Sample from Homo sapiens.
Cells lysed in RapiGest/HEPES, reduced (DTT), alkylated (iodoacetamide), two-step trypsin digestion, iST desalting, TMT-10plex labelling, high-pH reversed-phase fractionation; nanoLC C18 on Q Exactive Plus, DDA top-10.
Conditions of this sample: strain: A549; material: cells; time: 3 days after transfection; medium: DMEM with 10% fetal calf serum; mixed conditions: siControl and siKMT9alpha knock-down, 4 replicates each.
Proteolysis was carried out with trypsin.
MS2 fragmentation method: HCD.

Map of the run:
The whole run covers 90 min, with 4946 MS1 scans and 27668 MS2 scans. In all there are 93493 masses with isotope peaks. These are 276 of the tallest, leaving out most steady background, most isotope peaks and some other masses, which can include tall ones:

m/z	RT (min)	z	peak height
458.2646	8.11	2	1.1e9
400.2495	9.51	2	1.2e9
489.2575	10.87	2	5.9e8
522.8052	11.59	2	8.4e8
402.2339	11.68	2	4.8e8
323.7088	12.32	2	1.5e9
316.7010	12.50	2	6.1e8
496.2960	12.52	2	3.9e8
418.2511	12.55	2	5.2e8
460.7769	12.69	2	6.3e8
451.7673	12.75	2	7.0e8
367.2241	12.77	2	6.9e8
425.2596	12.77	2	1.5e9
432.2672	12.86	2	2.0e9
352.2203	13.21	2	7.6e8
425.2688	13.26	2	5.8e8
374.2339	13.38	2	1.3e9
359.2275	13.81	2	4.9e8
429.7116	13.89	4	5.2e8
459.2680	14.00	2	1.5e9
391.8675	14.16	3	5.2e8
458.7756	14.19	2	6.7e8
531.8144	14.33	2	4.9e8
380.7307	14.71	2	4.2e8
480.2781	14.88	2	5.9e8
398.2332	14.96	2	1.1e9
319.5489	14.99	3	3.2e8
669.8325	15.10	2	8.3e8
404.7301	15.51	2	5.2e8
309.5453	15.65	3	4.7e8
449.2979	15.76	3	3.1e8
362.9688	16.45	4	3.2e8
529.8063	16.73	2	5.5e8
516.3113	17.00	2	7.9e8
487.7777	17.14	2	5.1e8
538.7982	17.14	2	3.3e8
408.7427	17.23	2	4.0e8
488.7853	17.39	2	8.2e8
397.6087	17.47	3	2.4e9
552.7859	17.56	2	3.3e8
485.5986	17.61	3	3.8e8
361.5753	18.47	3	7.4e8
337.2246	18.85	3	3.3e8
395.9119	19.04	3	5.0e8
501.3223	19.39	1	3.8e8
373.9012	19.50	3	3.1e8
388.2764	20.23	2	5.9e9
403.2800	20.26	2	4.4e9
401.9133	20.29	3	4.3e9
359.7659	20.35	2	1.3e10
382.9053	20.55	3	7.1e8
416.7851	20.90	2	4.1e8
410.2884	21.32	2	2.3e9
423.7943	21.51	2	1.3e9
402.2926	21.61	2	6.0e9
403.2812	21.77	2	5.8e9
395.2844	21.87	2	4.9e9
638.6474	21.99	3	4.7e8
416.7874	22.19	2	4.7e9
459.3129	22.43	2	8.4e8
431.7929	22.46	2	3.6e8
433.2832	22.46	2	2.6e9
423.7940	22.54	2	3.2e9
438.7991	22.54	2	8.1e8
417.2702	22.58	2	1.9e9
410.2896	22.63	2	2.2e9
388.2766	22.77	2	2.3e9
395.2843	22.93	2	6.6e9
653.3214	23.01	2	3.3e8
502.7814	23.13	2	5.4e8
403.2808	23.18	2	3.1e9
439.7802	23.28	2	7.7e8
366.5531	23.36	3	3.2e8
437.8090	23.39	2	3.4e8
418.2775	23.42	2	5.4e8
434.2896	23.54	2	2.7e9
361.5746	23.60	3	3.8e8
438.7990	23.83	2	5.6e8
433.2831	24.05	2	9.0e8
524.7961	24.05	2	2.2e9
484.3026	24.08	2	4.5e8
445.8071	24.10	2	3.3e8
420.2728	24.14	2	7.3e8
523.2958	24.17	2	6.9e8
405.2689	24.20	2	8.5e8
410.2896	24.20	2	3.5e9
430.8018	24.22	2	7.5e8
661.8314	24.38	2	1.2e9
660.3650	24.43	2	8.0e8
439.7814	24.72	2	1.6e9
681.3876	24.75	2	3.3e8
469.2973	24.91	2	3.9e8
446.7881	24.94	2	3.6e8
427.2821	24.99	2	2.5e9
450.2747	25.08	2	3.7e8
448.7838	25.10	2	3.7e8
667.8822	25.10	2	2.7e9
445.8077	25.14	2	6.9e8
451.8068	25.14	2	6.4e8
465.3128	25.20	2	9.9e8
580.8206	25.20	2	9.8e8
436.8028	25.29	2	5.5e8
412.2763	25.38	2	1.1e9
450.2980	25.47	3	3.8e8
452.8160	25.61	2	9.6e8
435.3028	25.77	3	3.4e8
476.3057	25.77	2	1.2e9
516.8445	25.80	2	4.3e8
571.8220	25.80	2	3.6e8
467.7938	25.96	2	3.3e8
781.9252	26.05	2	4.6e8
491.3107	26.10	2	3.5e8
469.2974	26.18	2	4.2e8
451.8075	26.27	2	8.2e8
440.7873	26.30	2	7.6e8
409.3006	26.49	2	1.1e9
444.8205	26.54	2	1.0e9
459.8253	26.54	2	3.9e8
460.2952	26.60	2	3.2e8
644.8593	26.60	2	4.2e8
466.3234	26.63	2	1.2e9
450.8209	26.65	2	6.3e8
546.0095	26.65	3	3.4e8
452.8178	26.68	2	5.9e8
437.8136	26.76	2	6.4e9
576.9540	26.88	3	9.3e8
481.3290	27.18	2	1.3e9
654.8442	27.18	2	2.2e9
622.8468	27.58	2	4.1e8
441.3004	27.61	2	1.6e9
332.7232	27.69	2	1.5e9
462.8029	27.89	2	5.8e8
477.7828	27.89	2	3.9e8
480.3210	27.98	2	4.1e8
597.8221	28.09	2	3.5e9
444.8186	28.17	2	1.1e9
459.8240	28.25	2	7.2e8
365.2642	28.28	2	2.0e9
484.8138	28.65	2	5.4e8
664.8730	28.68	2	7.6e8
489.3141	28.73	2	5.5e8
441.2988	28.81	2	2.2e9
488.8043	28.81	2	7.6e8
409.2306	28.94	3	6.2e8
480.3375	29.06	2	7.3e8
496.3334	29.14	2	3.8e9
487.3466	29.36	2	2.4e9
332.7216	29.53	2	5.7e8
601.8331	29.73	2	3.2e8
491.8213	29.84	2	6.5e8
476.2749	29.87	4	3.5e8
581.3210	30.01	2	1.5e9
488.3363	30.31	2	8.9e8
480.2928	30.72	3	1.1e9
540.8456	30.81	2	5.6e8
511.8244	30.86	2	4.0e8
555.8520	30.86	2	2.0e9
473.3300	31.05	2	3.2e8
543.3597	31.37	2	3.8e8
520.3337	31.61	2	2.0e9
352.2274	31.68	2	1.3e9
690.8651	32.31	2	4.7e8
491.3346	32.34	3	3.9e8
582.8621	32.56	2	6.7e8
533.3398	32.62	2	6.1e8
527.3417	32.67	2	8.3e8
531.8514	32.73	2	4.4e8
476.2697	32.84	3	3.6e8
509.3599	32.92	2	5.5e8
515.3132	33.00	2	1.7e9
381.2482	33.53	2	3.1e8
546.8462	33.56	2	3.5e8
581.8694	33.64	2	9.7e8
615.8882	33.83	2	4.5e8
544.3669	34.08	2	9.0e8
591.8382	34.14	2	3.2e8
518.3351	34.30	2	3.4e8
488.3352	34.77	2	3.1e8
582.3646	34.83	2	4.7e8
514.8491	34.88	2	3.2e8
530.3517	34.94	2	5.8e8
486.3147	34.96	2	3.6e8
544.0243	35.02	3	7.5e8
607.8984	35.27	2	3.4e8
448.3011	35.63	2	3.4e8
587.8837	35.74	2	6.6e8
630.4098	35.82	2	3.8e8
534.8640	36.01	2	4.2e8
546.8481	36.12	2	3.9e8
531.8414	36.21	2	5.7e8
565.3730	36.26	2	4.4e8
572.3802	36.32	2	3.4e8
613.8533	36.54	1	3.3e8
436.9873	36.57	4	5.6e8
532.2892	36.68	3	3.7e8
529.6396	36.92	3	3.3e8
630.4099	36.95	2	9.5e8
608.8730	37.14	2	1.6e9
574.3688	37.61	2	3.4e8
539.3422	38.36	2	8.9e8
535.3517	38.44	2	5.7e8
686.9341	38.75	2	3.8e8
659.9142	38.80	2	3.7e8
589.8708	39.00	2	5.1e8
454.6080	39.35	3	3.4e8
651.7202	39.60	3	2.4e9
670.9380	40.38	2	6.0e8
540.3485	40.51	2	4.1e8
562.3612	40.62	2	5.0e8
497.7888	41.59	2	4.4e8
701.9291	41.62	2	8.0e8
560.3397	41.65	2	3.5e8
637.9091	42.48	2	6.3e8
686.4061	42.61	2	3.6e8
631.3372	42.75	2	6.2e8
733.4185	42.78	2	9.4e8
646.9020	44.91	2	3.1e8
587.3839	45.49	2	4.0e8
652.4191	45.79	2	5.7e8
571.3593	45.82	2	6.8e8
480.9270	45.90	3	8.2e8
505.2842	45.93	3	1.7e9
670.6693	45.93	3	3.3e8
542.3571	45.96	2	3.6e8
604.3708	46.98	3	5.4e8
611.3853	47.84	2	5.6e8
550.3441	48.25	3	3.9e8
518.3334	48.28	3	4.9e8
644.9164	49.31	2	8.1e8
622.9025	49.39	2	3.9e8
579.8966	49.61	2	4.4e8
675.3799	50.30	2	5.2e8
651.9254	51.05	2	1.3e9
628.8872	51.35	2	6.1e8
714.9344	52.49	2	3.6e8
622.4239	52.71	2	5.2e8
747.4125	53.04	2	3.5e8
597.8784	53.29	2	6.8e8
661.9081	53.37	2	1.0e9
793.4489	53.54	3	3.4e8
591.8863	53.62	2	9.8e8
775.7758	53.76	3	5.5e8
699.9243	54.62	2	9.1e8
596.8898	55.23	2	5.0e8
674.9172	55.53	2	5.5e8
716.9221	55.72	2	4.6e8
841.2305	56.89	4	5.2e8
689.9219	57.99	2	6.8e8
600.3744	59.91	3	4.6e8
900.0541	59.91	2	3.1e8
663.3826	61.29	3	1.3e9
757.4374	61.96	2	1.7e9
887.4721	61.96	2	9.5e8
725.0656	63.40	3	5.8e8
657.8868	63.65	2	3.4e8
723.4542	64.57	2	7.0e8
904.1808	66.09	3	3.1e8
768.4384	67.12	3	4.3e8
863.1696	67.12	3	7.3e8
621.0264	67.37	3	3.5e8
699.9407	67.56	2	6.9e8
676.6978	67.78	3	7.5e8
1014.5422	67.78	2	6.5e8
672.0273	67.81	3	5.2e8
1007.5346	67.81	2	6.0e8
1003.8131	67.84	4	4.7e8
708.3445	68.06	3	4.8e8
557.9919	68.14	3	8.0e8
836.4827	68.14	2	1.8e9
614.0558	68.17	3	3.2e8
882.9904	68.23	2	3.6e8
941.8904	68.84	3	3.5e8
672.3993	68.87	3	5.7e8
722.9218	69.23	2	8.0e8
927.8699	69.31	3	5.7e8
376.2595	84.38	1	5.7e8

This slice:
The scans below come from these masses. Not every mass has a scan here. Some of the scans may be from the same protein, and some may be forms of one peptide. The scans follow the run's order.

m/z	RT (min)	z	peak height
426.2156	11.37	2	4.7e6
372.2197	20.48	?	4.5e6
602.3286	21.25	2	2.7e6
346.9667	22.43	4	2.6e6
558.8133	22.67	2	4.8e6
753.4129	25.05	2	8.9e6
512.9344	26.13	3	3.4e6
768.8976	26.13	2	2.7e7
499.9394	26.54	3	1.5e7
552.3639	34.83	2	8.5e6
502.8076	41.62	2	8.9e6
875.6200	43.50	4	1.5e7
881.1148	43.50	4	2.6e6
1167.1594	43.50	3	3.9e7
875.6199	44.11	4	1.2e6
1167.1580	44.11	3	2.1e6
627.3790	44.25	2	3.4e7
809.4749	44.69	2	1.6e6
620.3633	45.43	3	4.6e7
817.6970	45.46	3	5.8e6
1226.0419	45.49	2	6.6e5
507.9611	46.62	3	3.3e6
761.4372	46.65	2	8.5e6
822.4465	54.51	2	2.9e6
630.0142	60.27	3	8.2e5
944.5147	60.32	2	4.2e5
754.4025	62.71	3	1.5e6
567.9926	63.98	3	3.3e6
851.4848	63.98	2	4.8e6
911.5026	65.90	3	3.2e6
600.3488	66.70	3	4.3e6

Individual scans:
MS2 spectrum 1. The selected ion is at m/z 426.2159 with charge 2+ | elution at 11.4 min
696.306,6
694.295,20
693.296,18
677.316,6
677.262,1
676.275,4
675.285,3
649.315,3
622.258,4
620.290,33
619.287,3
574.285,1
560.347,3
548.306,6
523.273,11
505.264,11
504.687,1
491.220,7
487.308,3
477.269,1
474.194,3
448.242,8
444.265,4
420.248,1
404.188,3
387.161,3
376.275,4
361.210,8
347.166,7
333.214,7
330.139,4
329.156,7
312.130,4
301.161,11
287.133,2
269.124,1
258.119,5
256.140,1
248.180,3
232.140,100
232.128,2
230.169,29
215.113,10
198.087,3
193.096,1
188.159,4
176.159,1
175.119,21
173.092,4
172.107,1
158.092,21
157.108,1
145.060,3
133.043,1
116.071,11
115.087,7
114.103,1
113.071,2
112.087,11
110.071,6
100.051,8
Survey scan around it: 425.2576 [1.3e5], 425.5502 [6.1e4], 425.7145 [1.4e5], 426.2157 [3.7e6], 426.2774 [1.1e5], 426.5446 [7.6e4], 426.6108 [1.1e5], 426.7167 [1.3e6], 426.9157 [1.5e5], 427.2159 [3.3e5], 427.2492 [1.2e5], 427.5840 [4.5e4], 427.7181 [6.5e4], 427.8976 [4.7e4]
Fragment assignments: no assignments
Putative peptide: no reliable match

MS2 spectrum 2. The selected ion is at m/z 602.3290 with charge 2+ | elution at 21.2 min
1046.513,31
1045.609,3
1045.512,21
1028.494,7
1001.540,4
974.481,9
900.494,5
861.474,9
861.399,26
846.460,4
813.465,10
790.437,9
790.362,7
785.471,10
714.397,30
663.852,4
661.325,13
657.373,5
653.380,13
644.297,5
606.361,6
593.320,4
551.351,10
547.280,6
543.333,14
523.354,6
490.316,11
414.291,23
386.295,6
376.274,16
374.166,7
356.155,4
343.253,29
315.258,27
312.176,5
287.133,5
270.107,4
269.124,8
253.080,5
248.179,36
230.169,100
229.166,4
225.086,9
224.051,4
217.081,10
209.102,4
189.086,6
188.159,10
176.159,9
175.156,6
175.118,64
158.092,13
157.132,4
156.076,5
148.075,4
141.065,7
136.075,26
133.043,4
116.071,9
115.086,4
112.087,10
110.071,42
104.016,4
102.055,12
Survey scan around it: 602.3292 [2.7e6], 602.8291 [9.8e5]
Fragment assignments: 175.12 y1, 547.28 y5, 661.33 y6, 790.36 y7, 861.40 y8, 343.25 b1, 414.29 b2, 543.33 b3, 657.37 b4, 714.40 b5, 813.47 b6, 900.49 b7, 158.09 y1-NH3, 287.13 y2-NH3, 374.17 y3-NH3, 644.30 y6-NH3, 315.26 a1, 386.30 a2, 785.47 a6, 593.32 precursor-H2O 2+, 102.06 E immonium, 112.09 R-NH3 immonium, 230.17 cleaved tag
Putative peptide: (tmt)-IAENGVSER
Est. probability: 0.99

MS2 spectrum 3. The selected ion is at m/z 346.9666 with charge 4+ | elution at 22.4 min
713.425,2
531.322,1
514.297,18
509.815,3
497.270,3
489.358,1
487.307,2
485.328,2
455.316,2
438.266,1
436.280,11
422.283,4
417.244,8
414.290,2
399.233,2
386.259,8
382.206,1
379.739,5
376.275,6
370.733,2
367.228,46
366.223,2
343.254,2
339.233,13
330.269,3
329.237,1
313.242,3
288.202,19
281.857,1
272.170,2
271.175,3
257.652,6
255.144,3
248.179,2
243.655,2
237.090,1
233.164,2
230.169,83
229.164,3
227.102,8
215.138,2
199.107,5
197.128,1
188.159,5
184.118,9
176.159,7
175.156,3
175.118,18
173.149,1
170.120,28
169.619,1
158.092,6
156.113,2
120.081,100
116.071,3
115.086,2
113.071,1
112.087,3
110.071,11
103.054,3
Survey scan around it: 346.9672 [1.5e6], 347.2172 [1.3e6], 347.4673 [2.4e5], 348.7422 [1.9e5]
Fragment assignments: 175.12 y1, 288.20 y2, 417.24 y3, 509.82 y6 2+, 367.23 b1, 184.12 b1 2+, 514.30 b2, 257.65 b2 2+, 436.28 b3 2+, 158.09 y1-NH3, 271.18 y2-NH3, 399.23 y3-H2O, 497.27 y4-NH3, 339.23 a1, 199.11 internal PE-CO, 227.10 internal PE, 455.32 internal K(tmt)P, 110.07 H immonium, 112.09 R-NH3 immonium, 120.08 F immonium, 230.17 cleaved tag
Putative peptide: (tmt)-HFK(tmt)PEIR
Est. probability: 0.98

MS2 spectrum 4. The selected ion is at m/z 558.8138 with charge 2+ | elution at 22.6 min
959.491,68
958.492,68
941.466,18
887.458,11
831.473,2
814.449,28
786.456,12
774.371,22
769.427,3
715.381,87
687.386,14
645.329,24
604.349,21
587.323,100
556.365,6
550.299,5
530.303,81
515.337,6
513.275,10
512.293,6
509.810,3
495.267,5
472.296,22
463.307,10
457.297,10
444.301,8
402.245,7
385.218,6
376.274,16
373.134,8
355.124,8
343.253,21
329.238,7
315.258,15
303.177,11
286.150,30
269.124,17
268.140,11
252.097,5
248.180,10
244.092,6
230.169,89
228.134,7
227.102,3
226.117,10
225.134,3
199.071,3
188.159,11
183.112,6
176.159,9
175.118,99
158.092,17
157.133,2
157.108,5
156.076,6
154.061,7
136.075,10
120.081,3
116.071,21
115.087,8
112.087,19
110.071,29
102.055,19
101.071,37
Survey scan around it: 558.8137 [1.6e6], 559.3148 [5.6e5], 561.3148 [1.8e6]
Fragment assignments: 175.12 y1, 303.18 y2, 402.25 y3, 530.30 y4, 645.33 y5, 774.37 y6, 343.25 b1, 472.30 b2, 587.32 b3, 715.38 b4, 814.45 b5, 157.11 y1-H2O, 158.09 y1-NH3, 286.15 y2-NH3, 385.22 y3-NH3, 512.29 y4-H2O, 513.28 y4-NH3, 315.26 a1, 444.30 a2, 687.39 a4, 786.46 a5, 550.30 precursor-NH3 2+, 228.13 internal QV, 244.09 internal DQ, 355.12 internal EDQ-H2O, 373.13 internal EDQ, 101.07 Q immonium, 102.06 E immonium, 112.09 R-NH3 immonium, 230.17 cleaved tag
Putative peptide: (tmt)-LEDQVQR
Est. probability: 0.99

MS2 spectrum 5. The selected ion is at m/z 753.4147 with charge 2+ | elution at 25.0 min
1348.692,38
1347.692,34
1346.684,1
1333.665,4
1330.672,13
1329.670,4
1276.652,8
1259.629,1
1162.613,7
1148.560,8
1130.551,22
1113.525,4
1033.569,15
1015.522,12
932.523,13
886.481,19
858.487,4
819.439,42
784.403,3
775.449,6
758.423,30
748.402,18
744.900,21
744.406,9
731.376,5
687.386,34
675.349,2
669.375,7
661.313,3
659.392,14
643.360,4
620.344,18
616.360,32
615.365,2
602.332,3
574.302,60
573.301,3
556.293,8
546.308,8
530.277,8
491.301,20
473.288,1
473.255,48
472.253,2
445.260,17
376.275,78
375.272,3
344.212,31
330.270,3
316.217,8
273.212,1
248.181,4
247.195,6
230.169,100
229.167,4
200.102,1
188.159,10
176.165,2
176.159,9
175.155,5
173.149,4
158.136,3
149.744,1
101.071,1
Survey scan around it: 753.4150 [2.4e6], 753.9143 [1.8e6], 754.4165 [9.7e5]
Fragment assignments: 376.28 y1, 491.30 y2, 620.34 y3, 748.40 y4, 819.44 y5, 932.52 y6, 1033.57 y7, 1162.61 y8, 344.21 b1, 473.26 b2, 574.30 b3, 687.39 b4, 758.42 b5, 886.48 b6, 1015.52 b7, 1130.55 b8, 473.29 y2-H2O, 602.33 y3-H2O, 731.38 y4-NH3, 573.30 y8-NH3 2+, 556.29 b3-H2O, 669.38 b4-H2O, 1113.53 b8-NH3, 316.22 a1, 445.26 a2, 546.31 a3, 659.39 a4, 858.49 a6, 744.41 precursor-H2O 2+, 744.90 precursor-NH3 2+, 200.10 internal AQ, 101.07 Q immonium, 230.17 cleaved tag
Putative peptide: (tmt)-NETIAQEDK(tmt)
Est. probability: 0.99

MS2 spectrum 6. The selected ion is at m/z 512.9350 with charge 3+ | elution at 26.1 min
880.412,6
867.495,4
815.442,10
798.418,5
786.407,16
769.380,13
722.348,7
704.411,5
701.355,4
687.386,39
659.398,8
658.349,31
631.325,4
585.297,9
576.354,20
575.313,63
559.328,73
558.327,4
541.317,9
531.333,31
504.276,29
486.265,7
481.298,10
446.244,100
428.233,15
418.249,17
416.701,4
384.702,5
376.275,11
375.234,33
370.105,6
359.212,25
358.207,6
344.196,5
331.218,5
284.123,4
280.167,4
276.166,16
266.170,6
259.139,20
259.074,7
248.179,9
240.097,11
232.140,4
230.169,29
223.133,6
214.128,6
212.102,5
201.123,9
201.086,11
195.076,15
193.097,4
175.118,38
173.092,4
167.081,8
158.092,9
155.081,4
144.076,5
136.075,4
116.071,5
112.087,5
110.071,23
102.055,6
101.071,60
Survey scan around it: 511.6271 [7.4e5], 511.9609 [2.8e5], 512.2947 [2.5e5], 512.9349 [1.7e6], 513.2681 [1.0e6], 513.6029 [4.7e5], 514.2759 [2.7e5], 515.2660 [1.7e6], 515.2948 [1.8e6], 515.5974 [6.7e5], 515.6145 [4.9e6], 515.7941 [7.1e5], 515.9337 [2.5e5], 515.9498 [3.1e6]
Fragment assignments: 175.12 y1, 276.17 y2, 375.23 y3, 504.28 y4, 575.31 y5, 722.35 y6, 359.21 b1, 446.24 b2, 559.33 b3, 687.39 b4, 815.44 b5, 158.09 y1-NH3, 259.14 y2-NH3, 358.21 y3-NH3, 486.27 y4-H2O, 658.35 y6-CH4SO, 786.41 y7-CH4SO, 416.70 y7-H2O 2+, 428.23 b2-H2O, 541.32 b3-H2O, 798.42 b5-NH3, 331.22 a1, 418.25 a2, 531.33 a3, 173.09 internal AE-CO, 201.09 internal AE, 201.12 internal SL, 101.07 Q immonium, 102.06 E immonium, 112.09 R-NH3 immonium, 230.17 cleaved tag
Putative peptide: (tmt)-ESLQQM(ox)AEVTR
Est. probability: 0.99

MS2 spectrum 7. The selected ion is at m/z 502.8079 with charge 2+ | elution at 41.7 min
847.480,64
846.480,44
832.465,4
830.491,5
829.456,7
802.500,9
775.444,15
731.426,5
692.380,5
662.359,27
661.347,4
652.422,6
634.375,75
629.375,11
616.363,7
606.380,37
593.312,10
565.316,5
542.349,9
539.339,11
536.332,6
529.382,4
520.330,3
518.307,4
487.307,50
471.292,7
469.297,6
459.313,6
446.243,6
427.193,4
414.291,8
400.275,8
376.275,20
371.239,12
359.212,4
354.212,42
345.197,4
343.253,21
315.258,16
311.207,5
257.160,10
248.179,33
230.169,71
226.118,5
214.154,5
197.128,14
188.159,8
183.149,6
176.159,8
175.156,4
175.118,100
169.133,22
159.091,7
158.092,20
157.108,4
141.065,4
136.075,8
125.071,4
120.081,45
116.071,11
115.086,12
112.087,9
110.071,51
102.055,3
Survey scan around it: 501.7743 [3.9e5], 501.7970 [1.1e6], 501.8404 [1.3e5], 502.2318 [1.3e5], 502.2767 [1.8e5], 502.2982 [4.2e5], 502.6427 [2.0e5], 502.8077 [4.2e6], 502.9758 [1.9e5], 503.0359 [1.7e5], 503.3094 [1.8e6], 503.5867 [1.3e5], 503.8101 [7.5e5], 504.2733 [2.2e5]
Fragment assignments: 175.12 y1, 371.24 y3, 518.31 y4, 662.36 y6, 343.25 b1, 400.28 b2, 487.31 b3, 634.38 b4, 731.43 b5, 830.49 b6, 157.11 y1-H2O, 158.09 y1-NH3, 257.16 y2-NH3, 354.21 y3-NH3, 469.30 b3-H2O, 616.36 b4-H2O, 315.26 a1, 459.31 a3, 606.38 a4, 802.50 a6, 169.13 internal PV-CO, 197.13 internal PV, 112.09 R-NH3 immonium, 120.08 F immonium, 230.17 cleaved tag
Putative peptide: (tmt)-LGSFPVR
Est. probability: 0.99

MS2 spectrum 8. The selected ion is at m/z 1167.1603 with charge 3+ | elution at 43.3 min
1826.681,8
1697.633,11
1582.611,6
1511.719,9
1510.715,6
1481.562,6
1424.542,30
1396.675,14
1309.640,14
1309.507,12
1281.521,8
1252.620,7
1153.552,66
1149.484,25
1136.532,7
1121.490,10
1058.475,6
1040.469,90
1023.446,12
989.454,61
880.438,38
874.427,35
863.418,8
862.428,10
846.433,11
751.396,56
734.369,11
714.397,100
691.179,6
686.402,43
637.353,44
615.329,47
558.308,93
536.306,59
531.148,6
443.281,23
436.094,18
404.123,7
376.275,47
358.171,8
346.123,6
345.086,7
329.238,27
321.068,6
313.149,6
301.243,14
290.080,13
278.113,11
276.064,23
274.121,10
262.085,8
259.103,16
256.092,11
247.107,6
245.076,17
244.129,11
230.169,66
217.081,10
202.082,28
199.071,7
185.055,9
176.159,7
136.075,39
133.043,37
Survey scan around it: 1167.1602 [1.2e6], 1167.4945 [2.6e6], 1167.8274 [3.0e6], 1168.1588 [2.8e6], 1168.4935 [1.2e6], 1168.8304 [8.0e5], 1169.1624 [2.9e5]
Fragment assignments: 376.28 y1, 536.31 y2, 637.35 y3, 751.40 y4, 880.44 y5, 1040.47 y6, 1153.55 y7, 1252.62 y8, 1309.64 y9, 1396.68 y10, 1510.72 y11, 329.24 b1, 443.28 b2, 558.31 b3, 615.33 b4, 714.40 b5, 874.43 b6, 989.45 b7, 1149.48 b8, 1309.51 b9, 1424.54 b10, 1481.56 b11, 1582.61 b12, 1697.63 b13, 1826.68 b14, 734.37 y4-NH3, 862.43 y5-H2O, 863.42 y5-NH3, 1023.45 y6-NH3, 1136.53 y7-NH3, 301.24 a1, 686.40 a5, 846.43 a6, 1121.49 a8, 1281.52 a9, 199.07 internal TD-H2O, 202.08 internal NS, 217.08 internal TD, 244.13 internal SGV, 245.08 internal DE, 259.10 internal NSG, 262.09 internal TC(cam), 274.12 internal IC(cam), 276.06 internal C(cam)D, 278.11 internal YN, 290.08 internal C(cam)E, 321.07 internal C(cam)C(cam), 346.12 internal TDE, 358.17 internal NSGV, 404.12 internal C(cam)EN, 436.09 internal C(cam)DC(cam), 133.04 C(cam) immonium, 136.08 Y immonium, 230.17 cleaved tag, 1511.72 y11 isotope
Putative peptide: (tmt)-VNDGVC(cam)DC(cam)C(cam)DGTDEYNSGVIC(cam)ENTC(cam)K(tmt)
Est. probability: 0.99

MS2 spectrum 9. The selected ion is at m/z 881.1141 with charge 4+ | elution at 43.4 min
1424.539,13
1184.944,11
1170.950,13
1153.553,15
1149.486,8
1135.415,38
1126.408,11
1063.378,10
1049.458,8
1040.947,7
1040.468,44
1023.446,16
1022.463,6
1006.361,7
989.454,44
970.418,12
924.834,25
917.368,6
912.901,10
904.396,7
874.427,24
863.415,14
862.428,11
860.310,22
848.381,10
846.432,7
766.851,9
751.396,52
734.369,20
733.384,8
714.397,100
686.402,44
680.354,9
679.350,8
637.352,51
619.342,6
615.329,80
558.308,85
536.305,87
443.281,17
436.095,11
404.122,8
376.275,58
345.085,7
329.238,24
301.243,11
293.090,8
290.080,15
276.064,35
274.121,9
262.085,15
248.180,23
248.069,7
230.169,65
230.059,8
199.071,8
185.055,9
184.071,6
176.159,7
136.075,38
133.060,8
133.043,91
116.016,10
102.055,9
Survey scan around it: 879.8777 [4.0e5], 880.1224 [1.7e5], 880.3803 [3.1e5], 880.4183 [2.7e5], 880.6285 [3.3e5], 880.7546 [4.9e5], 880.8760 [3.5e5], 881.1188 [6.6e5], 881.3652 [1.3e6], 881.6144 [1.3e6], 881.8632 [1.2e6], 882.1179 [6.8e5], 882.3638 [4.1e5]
Fragment assignments: no assignments
Putative peptide: no reliable match

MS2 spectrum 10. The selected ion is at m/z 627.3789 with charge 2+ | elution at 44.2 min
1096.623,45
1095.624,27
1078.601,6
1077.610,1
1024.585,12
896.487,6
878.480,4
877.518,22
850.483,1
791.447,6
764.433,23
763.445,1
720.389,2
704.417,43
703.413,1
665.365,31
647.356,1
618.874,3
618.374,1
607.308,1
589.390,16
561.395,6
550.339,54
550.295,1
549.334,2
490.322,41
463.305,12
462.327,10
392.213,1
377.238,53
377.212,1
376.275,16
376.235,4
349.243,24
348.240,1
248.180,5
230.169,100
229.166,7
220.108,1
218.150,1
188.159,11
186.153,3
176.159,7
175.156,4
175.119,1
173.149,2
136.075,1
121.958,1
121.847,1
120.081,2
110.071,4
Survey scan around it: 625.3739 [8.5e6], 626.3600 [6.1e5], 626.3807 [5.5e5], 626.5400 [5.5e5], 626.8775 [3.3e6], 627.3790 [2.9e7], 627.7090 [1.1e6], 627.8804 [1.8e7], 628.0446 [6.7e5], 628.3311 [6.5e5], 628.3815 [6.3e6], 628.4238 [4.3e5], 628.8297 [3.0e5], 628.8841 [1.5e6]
Fragment assignments: 376.28 y1, 463.31 y2, 550.34 y3, 665.37 y4, 764.43 y5, 877.52 y6, 377.24 b1, 490.32 b2, 589.39 b3, 704.42 b4, 791.45 b5, 878.48 b6, 647.36 y4-H2O, 349.24 a1, 462.33 a2, 561.40 a3, 850.48 a6, 618.37 precursor-H2O 2+, 120.08 F immonium, 230.17 cleaved tag
Putative peptide: (tmt)-FLVDSSK(tmt)
Est. probability: 0.99

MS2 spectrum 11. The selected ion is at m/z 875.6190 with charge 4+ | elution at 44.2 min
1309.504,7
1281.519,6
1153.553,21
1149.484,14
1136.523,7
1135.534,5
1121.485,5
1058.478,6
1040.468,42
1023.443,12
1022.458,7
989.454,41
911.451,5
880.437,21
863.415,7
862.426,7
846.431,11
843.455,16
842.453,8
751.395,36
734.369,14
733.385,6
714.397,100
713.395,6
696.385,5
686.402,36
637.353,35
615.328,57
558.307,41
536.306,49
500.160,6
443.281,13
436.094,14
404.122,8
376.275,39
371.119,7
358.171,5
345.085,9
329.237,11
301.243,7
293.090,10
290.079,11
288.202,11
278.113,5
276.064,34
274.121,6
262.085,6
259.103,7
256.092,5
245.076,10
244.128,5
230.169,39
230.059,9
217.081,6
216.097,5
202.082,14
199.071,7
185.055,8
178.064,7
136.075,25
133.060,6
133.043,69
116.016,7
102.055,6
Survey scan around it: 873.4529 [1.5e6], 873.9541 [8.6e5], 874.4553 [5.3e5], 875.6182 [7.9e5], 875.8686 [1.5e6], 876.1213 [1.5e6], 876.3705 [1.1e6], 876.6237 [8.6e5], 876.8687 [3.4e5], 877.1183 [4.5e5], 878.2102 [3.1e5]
The same neutral mass as scan 8, at another charge. Recurring here: scan 8's b9, y1, y2, y3, y4, y5, y6 and y7.
Fragment assignments: 376.28 y1, 536.31 y2, 637.35 y3, 751.40 y4, 880.44 y5, 1040.47 y6, 1153.55 y7, 329.24 b1, 443.28 b2, 558.31 b3, 615.33 b4, 714.40 b5, 989.45 b7, 1149.48 b8, 1309.50 b9, 733.39 y4-H2O, 734.37 y4-NH3, 862.43 y5-H2O, 863.42 y5-NH3, 1022.46 y6-H2O, 1023.44 y6-NH3, 1135.53 y7-H2O, 1136.52 y7-NH3, 696.39 b5-H2O, 301.24 a1, 686.40 a5, 1121.49 a8, 1281.52 a9, 199.07 internal TD-H2O, 202.08 internal NS, 216.10 internal NT, 217.08 internal TD, 244.13 internal SGV, 245.08 internal DE, 259.10 internal NSG, 262.09 internal TC(cam), 274.12 internal IC(cam), 276.06 internal C(cam)D, 278.11 internal YN, 290.08 internal C(cam)E, 358.17 internal NSGV, 404.12 internal C(cam)EN, 436.09 internal C(cam)DC(cam), 102.06 E immonium, 133.04 C(cam) immonium, 136.08 Y immonium, 230.17 cleaved tag
Putative peptide: (tmt)-VNDGVC(cam)DC(cam)C(cam)DGTDEYNSGVIC(cam)ENTC(cam)K(tmt)
Est. probability: 0.99

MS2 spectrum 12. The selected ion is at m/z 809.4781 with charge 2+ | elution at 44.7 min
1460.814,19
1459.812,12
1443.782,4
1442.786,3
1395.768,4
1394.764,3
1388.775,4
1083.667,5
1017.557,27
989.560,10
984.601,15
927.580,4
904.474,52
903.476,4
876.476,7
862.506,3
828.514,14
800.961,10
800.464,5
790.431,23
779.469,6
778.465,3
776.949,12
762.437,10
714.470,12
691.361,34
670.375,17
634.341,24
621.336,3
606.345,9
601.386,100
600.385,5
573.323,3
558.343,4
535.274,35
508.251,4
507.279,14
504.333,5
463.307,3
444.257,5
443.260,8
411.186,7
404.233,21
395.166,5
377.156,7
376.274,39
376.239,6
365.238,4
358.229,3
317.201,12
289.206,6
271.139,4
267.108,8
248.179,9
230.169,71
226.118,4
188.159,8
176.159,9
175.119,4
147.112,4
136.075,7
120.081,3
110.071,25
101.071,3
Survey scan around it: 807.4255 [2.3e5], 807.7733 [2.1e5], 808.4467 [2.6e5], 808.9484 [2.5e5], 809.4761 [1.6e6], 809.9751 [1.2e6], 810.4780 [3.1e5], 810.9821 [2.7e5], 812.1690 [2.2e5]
Fragment assignments: 376.27 y1, 504.33 y2, 601.39 y3, 714.47 y4, 828.51 y5, 927.58 y6, 984.60 y7, 1083.67 y8, 317.20 b1, 404.23 b2, 535.27 b3, 634.34 b4, 691.36 b5, 790.43 b6, 904.47 b7, 1017.56 b8, 289.21 a1, 376.24 a2, 507.28 a3, 606.35 a4, 762.44 a6, 876.48 a7, 989.56 a8, 800.46 precursor-H2O 2+, 800.96 precursor-NH3 2+, 226.12 internal PQ, 271.14 internal GVN, 101.07 Q immonium, 230.17 cleaved tag
Putative peptide: (tmt)-SSMVGVNLPQK(tmt)
Est. probability: 0.99

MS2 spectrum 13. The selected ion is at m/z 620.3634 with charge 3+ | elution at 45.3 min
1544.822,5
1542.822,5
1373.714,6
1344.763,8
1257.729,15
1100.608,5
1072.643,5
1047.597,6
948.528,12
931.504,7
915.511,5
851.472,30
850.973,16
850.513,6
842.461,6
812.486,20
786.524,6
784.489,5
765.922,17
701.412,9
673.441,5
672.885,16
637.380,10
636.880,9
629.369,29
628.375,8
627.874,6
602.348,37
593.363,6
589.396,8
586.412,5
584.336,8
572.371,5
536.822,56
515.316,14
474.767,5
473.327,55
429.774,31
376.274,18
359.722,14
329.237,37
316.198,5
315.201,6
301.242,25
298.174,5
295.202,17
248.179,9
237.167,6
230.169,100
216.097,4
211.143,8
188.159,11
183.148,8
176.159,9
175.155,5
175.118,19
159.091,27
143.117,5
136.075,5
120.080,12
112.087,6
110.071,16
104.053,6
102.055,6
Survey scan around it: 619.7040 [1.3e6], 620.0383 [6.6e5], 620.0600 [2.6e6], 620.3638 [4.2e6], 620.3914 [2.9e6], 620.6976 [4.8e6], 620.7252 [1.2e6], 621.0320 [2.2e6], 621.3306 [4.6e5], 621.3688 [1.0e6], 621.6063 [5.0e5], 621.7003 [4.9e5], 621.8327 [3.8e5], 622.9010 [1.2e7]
Fragment assignments: 175.12 y1, 589.40 y3, 295.20 y3 2+, 359.72 y4 2+, 948.53 y6, 474.77 y6 2+, 1047.60 y7, 1257.73 y9, 629.37 y9 2+, 1344.76 y10, 672.89 y10 2+, 765.92 y11 2+, 329.24 b1, 515.32 b2, 602.35 b3, 812.49 b5, 572.37 y3-NH3, 701.41 y4-NH3, 931.50 y6-NH3, 584.34 b3-H2O, 301.24 a1, 784.49 a5, 298.17 internal SPL, 102.06 E immonium, 112.09 R-NH3 immonium, 159.09 W immonium, 230.17 cleaved tag
Putative peptide: (tmt)-VWSPLVTEEGK(tmt)R
Est. probability: 0.99
Probable second peptide in the scan: (tmt)-VK(tmt)GDVDISLPK(tmt) (3+, m/z 620.06): 376.27 y1, 473.33 y2, 586.41 y3, 673.44 y4, 786.52 y5, 1072.64 b6

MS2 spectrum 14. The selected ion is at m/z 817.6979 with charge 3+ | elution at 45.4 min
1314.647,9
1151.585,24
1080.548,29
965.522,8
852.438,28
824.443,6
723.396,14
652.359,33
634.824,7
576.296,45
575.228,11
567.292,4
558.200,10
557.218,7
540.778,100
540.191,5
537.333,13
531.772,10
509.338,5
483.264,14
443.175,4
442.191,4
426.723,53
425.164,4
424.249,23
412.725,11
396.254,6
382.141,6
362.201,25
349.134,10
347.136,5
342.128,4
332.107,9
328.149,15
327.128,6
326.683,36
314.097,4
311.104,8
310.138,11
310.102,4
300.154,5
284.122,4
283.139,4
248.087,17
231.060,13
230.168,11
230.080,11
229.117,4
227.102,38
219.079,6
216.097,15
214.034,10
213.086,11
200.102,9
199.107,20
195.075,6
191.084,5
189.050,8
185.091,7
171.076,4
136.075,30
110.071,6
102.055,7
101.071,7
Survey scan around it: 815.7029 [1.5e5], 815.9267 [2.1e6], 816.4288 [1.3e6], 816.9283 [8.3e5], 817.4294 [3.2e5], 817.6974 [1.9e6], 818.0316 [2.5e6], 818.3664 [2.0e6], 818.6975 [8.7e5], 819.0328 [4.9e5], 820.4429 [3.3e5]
Fragment assignments: 248.09 y2, 349.13 y3, 575.23 y5, 424.25 b2, 537.33 b3, 652.36 b4, 326.68 b4 2+, 723.40 b5, 362.20 b5 2+, 852.44 b6, 426.72 b6 2+, 965.52 b7, 483.26 b7 2+, 1080.55 b8, 540.78 b8 2+, 1151.59 b9, 576.30 b9 2+, 1314.65 b10, 231.06 y2-NH3, 332.11 y3-NH3, 557.22 y5-H2O, 558.20 y5-NH3, 531.77 b8-H2O 2+, 567.29 b9-H2O 2+, 396.25 a2, 509.34 a3, 824.44 a6, 185.09 internal DP-CO, 191.08 internal M(ox)A-CO, 199.11 internal PE-CO, 200.10 internal AQ, 213.09 internal DP, 216.10 internal TN, 219.08 internal M(ox)A, 227.10 internal PE, 229.12 internal LD, 300.15 internal LDA, 310.14 internal PET-H2O, 311.10 internal YM(ox), 328.15 internal PET, 342.13 internal DPE, 347.14 internal M(ox)AQ, 382.14 internal AYM(ox), 442.19 internal QTDP, 443.18 internal TDPE, 101.07 Q immonium, 102.06 E immonium, 110.07 H immonium, 136.08 Y immonium, 230.17 cleaved tag
Putative peptide: (tmt)-GHLDAELDAYM(ox)AQTDPETND
Est. probability: 0.99

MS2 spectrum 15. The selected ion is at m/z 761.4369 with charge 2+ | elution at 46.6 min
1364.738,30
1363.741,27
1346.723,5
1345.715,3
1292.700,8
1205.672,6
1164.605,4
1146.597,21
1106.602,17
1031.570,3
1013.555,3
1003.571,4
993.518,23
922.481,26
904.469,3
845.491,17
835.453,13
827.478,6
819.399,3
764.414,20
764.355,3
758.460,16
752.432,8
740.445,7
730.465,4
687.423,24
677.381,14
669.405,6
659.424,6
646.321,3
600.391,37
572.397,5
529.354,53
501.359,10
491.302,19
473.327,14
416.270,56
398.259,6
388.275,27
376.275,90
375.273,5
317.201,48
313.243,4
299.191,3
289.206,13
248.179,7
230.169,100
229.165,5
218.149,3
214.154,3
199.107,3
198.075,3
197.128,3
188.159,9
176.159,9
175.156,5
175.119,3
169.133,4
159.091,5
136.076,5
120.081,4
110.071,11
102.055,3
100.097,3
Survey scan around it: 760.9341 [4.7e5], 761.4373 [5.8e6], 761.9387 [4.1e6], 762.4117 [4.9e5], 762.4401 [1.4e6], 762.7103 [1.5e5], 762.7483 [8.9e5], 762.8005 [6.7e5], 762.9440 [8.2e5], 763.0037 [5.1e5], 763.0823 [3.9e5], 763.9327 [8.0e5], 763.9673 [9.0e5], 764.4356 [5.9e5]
Fragment assignments: 376.28 y1, 491.30 y2, 677.38 y3, 764.41 y4, 835.45 y5, 922.48 y6, 993.52 y7, 1106.60 y8, 1205.67 y9, 317.20 b1, 416.27 b2, 529.35 b3, 600.39 b4, 687.42 b5, 758.46 b6, 845.49 b7, 1031.57 b8, 1146.60 b9, 904.47 y6-H2O, 398.26 b2-H2O, 669.41 b5-H2O, 740.45 b6-H2O, 827.48 b7-H2O, 1013.56 b8-H2O, 289.21 a1, 388.28 a2, 501.36 a3, 572.40 a4, 659.42 a5, 730.47 a6, 1003.57 a8, 752.43 precursor-H2O 2+, 159.09 W immonium, 230.17 cleaved tag
Putative peptide: (tmt)-SVLASASWDK(tmt)
Est. probability: 0.99

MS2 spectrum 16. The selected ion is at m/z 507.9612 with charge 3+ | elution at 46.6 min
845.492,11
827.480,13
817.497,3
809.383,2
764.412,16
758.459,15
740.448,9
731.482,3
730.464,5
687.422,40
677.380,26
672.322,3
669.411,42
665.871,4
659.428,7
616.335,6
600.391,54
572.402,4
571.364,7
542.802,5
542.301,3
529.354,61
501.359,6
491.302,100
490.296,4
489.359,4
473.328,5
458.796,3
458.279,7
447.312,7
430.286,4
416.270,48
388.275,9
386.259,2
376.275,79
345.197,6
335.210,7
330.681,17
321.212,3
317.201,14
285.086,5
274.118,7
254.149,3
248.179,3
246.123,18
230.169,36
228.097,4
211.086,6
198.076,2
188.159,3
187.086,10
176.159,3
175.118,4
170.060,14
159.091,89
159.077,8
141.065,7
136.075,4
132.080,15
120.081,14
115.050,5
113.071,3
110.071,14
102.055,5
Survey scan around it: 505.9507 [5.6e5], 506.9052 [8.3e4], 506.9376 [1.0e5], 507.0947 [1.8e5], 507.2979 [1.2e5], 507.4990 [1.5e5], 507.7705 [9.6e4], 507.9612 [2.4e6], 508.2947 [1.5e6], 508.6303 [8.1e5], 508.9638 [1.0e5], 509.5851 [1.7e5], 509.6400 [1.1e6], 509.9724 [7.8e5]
Same neutral mass as scan 15, at another charge and at about the same time. Shared peaks include that scan's b4, b5, b6, b7, y1, y2, y3 and y4.
Fragment assignments: 376.28 y1, 491.30 y2, 677.38 y3, 764.41 y4, 317.20 b1, 416.27 b2, 529.35 b3, 600.39 b4, 687.42 b5, 758.46 b6, 845.49 b7, 330.68 y3-NH3 2+, 669.41 b5-H2O, 740.45 b6-H2O, 827.48 b7-H2O, 388.28 a2, 501.36 a3, 659.43 a5, 730.46 a6, 817.50 a7, 141.07 internal AS-H2O, 159.08 internal AS, 246.12 internal SW-CO, 274.12 internal SW, 159.09 W immonium, 230.17 cleaved tag
Putative peptide: (tmt)-SVLASASWDK(tmt)
Est. probability: 0.99

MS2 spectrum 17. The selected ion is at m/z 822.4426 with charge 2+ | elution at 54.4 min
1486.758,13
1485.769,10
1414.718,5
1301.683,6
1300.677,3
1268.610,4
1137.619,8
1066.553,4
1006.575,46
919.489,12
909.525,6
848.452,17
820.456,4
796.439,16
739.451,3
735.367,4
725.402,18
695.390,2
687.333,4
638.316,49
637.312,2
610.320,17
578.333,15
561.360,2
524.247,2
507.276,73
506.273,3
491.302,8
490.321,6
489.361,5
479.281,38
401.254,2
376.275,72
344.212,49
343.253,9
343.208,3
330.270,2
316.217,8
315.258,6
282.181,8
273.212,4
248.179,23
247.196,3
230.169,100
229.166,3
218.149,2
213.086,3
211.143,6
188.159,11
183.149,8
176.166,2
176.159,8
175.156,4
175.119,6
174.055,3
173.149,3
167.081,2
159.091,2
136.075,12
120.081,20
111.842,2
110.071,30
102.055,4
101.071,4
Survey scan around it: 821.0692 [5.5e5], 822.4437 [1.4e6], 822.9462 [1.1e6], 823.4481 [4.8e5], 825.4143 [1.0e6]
Fragment assignments: 376.28 y1, 491.30 y2, 578.33 y3, 725.40 y4, 796.44 y5, 909.53 y6, 1006.58 y7, 1137.62 y8, 1300.68 y9, 344.21 b1, 507.28 b2, 638.32 b3, 735.37 b4, 848.45 b5, 919.49 b6, 1066.55 b7, 1268.61 b9, 316.22 a1, 479.28 a2, 610.32 a3, 820.46 a5, 183.15 internal PL-CO, 211.14 internal PL, 282.18 internal PLA, 120.08 F immonium, 136.08 Y immonium, 230.17 cleaved tag
Putative peptide: (tmt)-NYMPLAFSDK(tmt)
Est. probability: 0.90

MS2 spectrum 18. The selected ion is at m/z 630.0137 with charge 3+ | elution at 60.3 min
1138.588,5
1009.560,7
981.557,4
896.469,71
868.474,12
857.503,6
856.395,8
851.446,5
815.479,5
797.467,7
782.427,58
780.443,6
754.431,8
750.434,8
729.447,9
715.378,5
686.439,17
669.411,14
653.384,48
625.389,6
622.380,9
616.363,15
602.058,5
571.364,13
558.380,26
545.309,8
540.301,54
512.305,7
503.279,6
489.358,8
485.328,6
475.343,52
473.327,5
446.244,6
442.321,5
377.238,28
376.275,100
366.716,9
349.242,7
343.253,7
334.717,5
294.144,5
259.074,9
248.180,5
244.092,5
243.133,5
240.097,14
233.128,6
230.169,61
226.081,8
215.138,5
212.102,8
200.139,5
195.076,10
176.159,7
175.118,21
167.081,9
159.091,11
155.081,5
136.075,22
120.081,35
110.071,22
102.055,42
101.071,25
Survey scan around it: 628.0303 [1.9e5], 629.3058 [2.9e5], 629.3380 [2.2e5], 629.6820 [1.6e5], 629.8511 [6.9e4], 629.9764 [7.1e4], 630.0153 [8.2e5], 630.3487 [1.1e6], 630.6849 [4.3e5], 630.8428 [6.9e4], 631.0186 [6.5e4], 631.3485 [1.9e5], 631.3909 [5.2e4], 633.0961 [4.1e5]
Fragment assignments: 376.28 y1, 475.34 y2, 622.38 y3, 750.43 y4, 377.24 b1, 540.30 b2, 653.38 b3, 782.43 b4, 896.47 b5, 1009.56 b6, 1138.59 b7, 558.38 y3-CH4SO, 686.44 y4-CH4SO, 815.48 y5-CH4SO, 349.24 a1, 512.31 a2, 625.39 a3, 754.43 a4, 868.47 a5, 981.56 a6, 215.14 internal LE-CO, 226.08 internal EN-H2O, 243.13 internal LE, 244.09 internal EN, 101.07 Q immonium, 102.06 E immonium, 120.08 F immonium, 136.08 Y immonium, 230.17 cleaved tag
Putative peptide: (tmt)-FYLENLEQM(ox)VK(tmt)
Est. probability: 0.99

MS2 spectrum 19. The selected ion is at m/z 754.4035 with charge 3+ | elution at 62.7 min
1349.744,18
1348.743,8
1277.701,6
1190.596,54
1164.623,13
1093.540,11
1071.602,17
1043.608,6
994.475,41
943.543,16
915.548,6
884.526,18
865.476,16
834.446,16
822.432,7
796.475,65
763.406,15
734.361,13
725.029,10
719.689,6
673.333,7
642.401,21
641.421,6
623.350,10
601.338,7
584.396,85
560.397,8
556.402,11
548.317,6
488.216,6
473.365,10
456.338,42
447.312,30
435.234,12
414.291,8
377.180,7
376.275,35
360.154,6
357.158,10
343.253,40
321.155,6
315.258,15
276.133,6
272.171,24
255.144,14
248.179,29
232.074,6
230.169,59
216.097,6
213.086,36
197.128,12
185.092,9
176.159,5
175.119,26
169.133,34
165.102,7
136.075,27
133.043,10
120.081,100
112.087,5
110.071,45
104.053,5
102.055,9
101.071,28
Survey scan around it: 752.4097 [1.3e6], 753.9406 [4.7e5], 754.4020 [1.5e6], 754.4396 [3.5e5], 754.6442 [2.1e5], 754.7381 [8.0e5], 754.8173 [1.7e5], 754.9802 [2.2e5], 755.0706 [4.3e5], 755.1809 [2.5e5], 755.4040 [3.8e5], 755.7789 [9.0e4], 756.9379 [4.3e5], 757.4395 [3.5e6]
Fragment assignments: 175.12 y1, 272.17 y2, 435.23 y3, 548.32 y4, 763.41 y6, 834.45 y7, 994.48 y8, 1093.54 y9, 1190.60 y10, 343.25 b1, 456.34 b2, 584.40 b3, 796.48 b5, 943.54 b6, 1071.60 b7, 255.14 y2-NH3, 315.26 a1, 556.40 a3, 915.55 a6, 1043.61 a7, 169.13 internal PV-CO, 185.09 internal PD-CO, 197.13 internal PV, 213.09 internal PD, 216.10 internal SQ, 232.07 internal C(cam)A, 276.13 internal FQ, 357.16 internal PVC(cam), 360.15 internal PDF, 488.22 internal QPDF, 101.07 Q immonium, 112.09 R-NH3 immonium, 120.08 F immonium, 133.04 C(cam) immonium, 136.08 Y immonium, 230.17 cleaved tag
Putative peptide: (tmt)-LLQPDFQPVC(cam)ASQLYPR
Est. probability: 0.99

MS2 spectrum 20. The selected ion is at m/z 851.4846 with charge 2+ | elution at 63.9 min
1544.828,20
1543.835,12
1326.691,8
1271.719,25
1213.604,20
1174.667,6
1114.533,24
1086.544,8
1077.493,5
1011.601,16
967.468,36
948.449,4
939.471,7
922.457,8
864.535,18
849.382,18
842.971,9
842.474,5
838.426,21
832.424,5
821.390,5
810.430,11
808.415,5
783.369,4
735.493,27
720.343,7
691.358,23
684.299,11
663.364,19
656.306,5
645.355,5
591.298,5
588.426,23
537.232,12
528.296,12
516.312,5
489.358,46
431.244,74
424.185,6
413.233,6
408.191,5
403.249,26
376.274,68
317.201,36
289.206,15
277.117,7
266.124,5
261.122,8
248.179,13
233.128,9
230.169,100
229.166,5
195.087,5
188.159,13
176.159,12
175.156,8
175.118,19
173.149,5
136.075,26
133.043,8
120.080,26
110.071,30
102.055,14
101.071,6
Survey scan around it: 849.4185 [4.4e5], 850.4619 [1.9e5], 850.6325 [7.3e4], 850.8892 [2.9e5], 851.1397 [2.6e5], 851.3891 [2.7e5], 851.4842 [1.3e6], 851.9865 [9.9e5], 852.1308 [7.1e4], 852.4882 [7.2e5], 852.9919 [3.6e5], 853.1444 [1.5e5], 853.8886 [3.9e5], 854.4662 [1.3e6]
Fragment assignments: 376.27 y1, 489.36 y2, 588.43 y3, 735.49 y4, 864.54 y5, 1011.60 y6, 1174.67 y7, 1271.72 y8, 317.20 b1, 431.24 b2, 528.30 b3, 691.36 b4, 838.43 b5, 967.47 b6, 1114.53 b7, 1213.60 b8, 1326.69 b9, 413.23 b2-H2O, 289.21 a1, 403.25 a2, 663.36 a4, 810.43 a5, 939.47 a6, 1086.54 a7, 842.47 precursor-H2O 2+, 842.97 precursor-NH3 2+, 233.13 internal PY-CO, 261.12 internal PY, 277.12 internal FE, 408.19 internal PYF, 424.19 internal FEF, 537.23 internal PYFE, 684.30 internal PYFEF, 783.37 internal PYFEFV, 102.06 E immonium, 120.08 F immonium, 136.08 Y immonium, 230.17 cleaved tag
Putative peptide: (tmt)-SNPYFEFVLK(tmt)
Est. probability: 0.99

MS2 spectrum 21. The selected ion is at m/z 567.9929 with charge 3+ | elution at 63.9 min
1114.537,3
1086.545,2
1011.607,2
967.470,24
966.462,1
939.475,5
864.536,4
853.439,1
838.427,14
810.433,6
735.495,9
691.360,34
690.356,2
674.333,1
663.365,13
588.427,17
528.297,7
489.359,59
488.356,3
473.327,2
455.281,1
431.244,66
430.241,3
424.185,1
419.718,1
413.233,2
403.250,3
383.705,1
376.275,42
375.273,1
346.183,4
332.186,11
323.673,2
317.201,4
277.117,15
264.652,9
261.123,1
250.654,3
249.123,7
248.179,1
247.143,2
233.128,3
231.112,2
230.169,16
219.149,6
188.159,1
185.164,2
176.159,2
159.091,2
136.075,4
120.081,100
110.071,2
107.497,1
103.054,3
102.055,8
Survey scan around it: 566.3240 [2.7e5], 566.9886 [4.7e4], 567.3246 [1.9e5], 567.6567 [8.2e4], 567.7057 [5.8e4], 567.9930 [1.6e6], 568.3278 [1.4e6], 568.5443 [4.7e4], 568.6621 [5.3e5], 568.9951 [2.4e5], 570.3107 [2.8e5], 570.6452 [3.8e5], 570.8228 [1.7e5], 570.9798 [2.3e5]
Same neutral mass as scan 20, at another charge and at about the same time. The peaks in common include scan 20's b6, b7, y1, y2, y3, y4, y5 and y6.
Fragment assignments: 376.28 y1, 489.36 y2, 588.43 y3, 735.50 y4, 864.54 y5, 1011.61 y6, 317.20 b1, 431.24 b2, 528.30 b3, 691.36 b4, 838.43 b5, 967.47 b6, 1114.54 b7, 413.23 b2-H2O, 674.33 b4-NH3, 403.25 a2, 663.37 a4, 810.43 a5, 939.48 a6, 1086.55 a7, 219.15 internal FV-CO, 233.13 internal PY-CO, 247.14 internal FV, 249.12 internal FE-CO, 261.12 internal PY, 277.12 internal FE, 424.19 internal FEF, 102.06 E immonium, 120.08 F immonium, 136.08 Y immonium, 230.17 cleaved tag
Putative peptide: (tmt)-SNPYFEFVLK(tmt)
Est. probability: 0.99

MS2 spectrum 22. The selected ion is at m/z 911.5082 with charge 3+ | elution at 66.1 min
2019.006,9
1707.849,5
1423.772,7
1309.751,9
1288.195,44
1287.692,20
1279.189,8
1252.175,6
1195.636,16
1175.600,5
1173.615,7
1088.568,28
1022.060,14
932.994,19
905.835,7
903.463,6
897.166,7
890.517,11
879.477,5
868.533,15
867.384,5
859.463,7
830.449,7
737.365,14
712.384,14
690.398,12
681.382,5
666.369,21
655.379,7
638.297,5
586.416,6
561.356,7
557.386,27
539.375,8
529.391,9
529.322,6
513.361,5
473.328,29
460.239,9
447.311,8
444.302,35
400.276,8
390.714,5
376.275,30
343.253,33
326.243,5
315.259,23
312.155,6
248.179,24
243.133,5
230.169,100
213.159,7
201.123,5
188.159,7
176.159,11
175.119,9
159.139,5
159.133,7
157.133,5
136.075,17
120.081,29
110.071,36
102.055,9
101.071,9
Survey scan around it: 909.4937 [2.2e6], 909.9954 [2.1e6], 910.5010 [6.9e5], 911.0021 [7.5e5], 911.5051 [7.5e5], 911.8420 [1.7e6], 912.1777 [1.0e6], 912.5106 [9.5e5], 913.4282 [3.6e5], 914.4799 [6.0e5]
Fragment assignments: 376.28 y1, 447.31 y2, 561.36 y3, 690.40 y4, 1309.75 y7, 655.38 y7 2+, 859.46 y11 2+, 932.99 y12 2+, 1088.57 y15 2+, 1195.64 y17 2+, 343.25 b1, 444.30 b2, 557.39 b3, 868.53 b6, 1423.77 b11, 1022.06 b14 2+, 539.38 b3-H2O, 315.26 a1, 529.39 a3, 905.84 precursor-NH3 3+, 312.16 internal PVD, 102.06 E immonium, 120.08 F immonium, 230.17 cleaved tag
Putative peptide: (tmt)-ITLPVDFVTADK(tmt)FDENAK(tmt) plus a sodium ion in place of a proton (+21.982 Da), site not determined
Est. probability: 0.90

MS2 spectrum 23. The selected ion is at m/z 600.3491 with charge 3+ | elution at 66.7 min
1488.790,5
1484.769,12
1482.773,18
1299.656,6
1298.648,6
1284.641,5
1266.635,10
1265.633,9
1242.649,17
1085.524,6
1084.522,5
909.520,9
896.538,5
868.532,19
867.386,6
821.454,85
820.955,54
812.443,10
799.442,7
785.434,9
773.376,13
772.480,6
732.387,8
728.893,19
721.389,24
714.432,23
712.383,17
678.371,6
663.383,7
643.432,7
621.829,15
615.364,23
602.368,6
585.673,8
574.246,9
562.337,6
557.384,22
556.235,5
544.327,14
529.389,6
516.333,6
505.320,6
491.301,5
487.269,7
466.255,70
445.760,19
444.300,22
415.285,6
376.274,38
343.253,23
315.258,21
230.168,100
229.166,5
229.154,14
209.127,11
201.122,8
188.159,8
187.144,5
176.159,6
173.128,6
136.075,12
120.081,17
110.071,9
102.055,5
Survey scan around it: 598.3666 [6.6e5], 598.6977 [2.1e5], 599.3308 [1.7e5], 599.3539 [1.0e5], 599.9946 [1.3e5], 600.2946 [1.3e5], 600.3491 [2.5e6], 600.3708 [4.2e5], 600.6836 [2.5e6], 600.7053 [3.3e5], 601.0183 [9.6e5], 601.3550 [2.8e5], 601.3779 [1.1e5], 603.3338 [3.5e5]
Against scan 22, the neutral mass is about 933.48 Da lighter. Shared peaks include scan 22's b1, b2, b3 and y1. Moved by the same mass, divided by the ion's charge: scan 22's y15 2+ to 621.83 (y9 2+ here), y17 2+ to 728.89 (y11 2+ here).
Fragment assignments: 376.27 y1, 491.30 y2, 562.34 y3, 663.38 y4, 909.52 y6, 1242.65 y9, 621.83 y9 2+, 678.37 y10 2+, 728.89 y11 2+, 343.25 b1, 444.30 b2, 557.38 b3, 544.33 y3-H2O, 315.26 a1, 529.39 a3, 120.08 F immonium, 230.17 cleaved tag
Putative peptide: (tmt)-ITLPVDFVTADK(tmt) and a sodium ion in place of a proton (+21.982 Da), position not fixed by the fragments
Est. probability: 0.90

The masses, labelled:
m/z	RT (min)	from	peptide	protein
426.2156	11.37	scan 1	unknown	-
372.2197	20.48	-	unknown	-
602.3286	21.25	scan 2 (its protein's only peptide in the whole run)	(tmt)-IAENGVSER	EHMT1 (rests on one peptide)
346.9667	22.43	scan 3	(tmt)-HFK(tmt)PEIR	PWP2
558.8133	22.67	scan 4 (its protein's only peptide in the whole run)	(tmt)-LEDQVQR	MOSPD2 (rests on one peptide)
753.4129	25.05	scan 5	(tmt)-NETIAQEDK(tmt)	NUP133
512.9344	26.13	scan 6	(tmt)-ESLQQM(ox)AEVTR	PRKCSH
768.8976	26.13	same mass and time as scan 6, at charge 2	(tmt)-ESLQQM(ox)AEVTR	PRKCSH
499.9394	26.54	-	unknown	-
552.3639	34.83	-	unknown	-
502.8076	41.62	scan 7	(tmt)-LGSFPVR	NUP133
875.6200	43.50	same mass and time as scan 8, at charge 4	(tmt)-VNDGVC(cam)DC(cam)C(cam)DGTDEYNSGVIC(cam)ENTC(cam)K(tmt)	PRKCSH
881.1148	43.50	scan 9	unknown	-
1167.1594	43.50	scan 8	(tmt)-VNDGVC(cam)DC(cam)C(cam)DGTDEYNSGVIC(cam)ENTC(cam)K(tmt)	PRKCSH
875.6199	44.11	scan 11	(tmt)-VNDGVC(cam)DC(cam)C(cam)DGTDEYNSGVIC(cam)ENTC(cam)K(tmt)	PRKCSH
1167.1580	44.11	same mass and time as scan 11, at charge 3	(tmt)-VNDGVC(cam)DC(cam)C(cam)DGTDEYNSGVIC(cam)ENTC(cam)K(tmt)	PRKCSH
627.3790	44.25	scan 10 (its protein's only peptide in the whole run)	(tmt)-FLVDSSK(tmt)	GPX8 (rests on one peptide)
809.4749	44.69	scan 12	(tmt)-SSMVGVNLPQK(tmt)	PGK1
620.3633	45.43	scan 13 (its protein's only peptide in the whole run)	(tmt)-VWSPLVTEEGK(tmt)R	PDLIM1 (rests on one peptide)
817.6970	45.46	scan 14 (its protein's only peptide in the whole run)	(tmt)-GHLDAELDAYM(ox)AQTDPETND	CHTOP (rests on one peptide)
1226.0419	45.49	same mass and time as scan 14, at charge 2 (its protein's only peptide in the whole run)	(tmt)-GHLDAELDAYM(ox)AQTDPETND	CHTOP (rests on one peptide)
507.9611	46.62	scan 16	(tmt)-SVLASASWDK(tmt)	PWP2
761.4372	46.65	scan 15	(tmt)-SVLASASWDK(tmt)	PWP2
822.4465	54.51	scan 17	(tmt)-NYMPLAFSDK(tmt)	DCTN4
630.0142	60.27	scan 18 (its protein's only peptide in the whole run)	(tmt)-FYLENLEQM(ox)VK(tmt)	NOC3L (rests on one peptide)
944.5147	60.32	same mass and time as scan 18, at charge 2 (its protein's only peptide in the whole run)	(tmt)-FYLENLEQM(ox)VK(tmt)	NOC3L (rests on one peptide)
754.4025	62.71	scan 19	(tmt)-LLQPDFQPVC(cam)ASQLYPR	DCTN4
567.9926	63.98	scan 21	(tmt)-SNPYFEFVLK(tmt)	NUP133
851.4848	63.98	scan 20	(tmt)-SNPYFEFVLK(tmt)	NUP133
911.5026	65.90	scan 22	(tmt)-ITLPVDFVTADK(tmt)FDENAK(tmt), carrying a sodium ion in place of a proton (+21.982 Da) at an undetermined site	PGK1
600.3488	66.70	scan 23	(tmt)-ITLPVDFVTADK(tmt) plus a sodium ion in place of a proton (+21.982 Da), site not determined	PGK1

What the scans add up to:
- Scans 3, 15 and 16: 2 peptides of Periodic tryptophan protein 2 homolog (PWP2, Q15269). These scans cover residues 514-523 and 698-704 of its 919 residues.
- Scans 5, 7, 20 and 21: 3 peptides of Nuclear pore complex protein Nup133 (NUP133, Q8WUM0). These scans cover residues 510-518, 624-630 and 1136-1145 of its 1156 residues.
- Scans 6, 8 and 11: 2 peptides of Glucosidase 2 subunit beta (PRKCSH, P14314). These scans cover residues 92-117 and 125-135 of its 528 residues.
- Scans 12, 22 and 23: 3 peptides of Phosphoglycerate kinase 1 (PGK1, P00558). These scans cover residues 174-184 and 280-297 of its 417 residues.
- Scans 17 and 19: 2 peptides of Dynactin subunit 4 (DCTN4, Q9UJW0). These scans cover residues 172-181 and 249-265 of its 460 residues.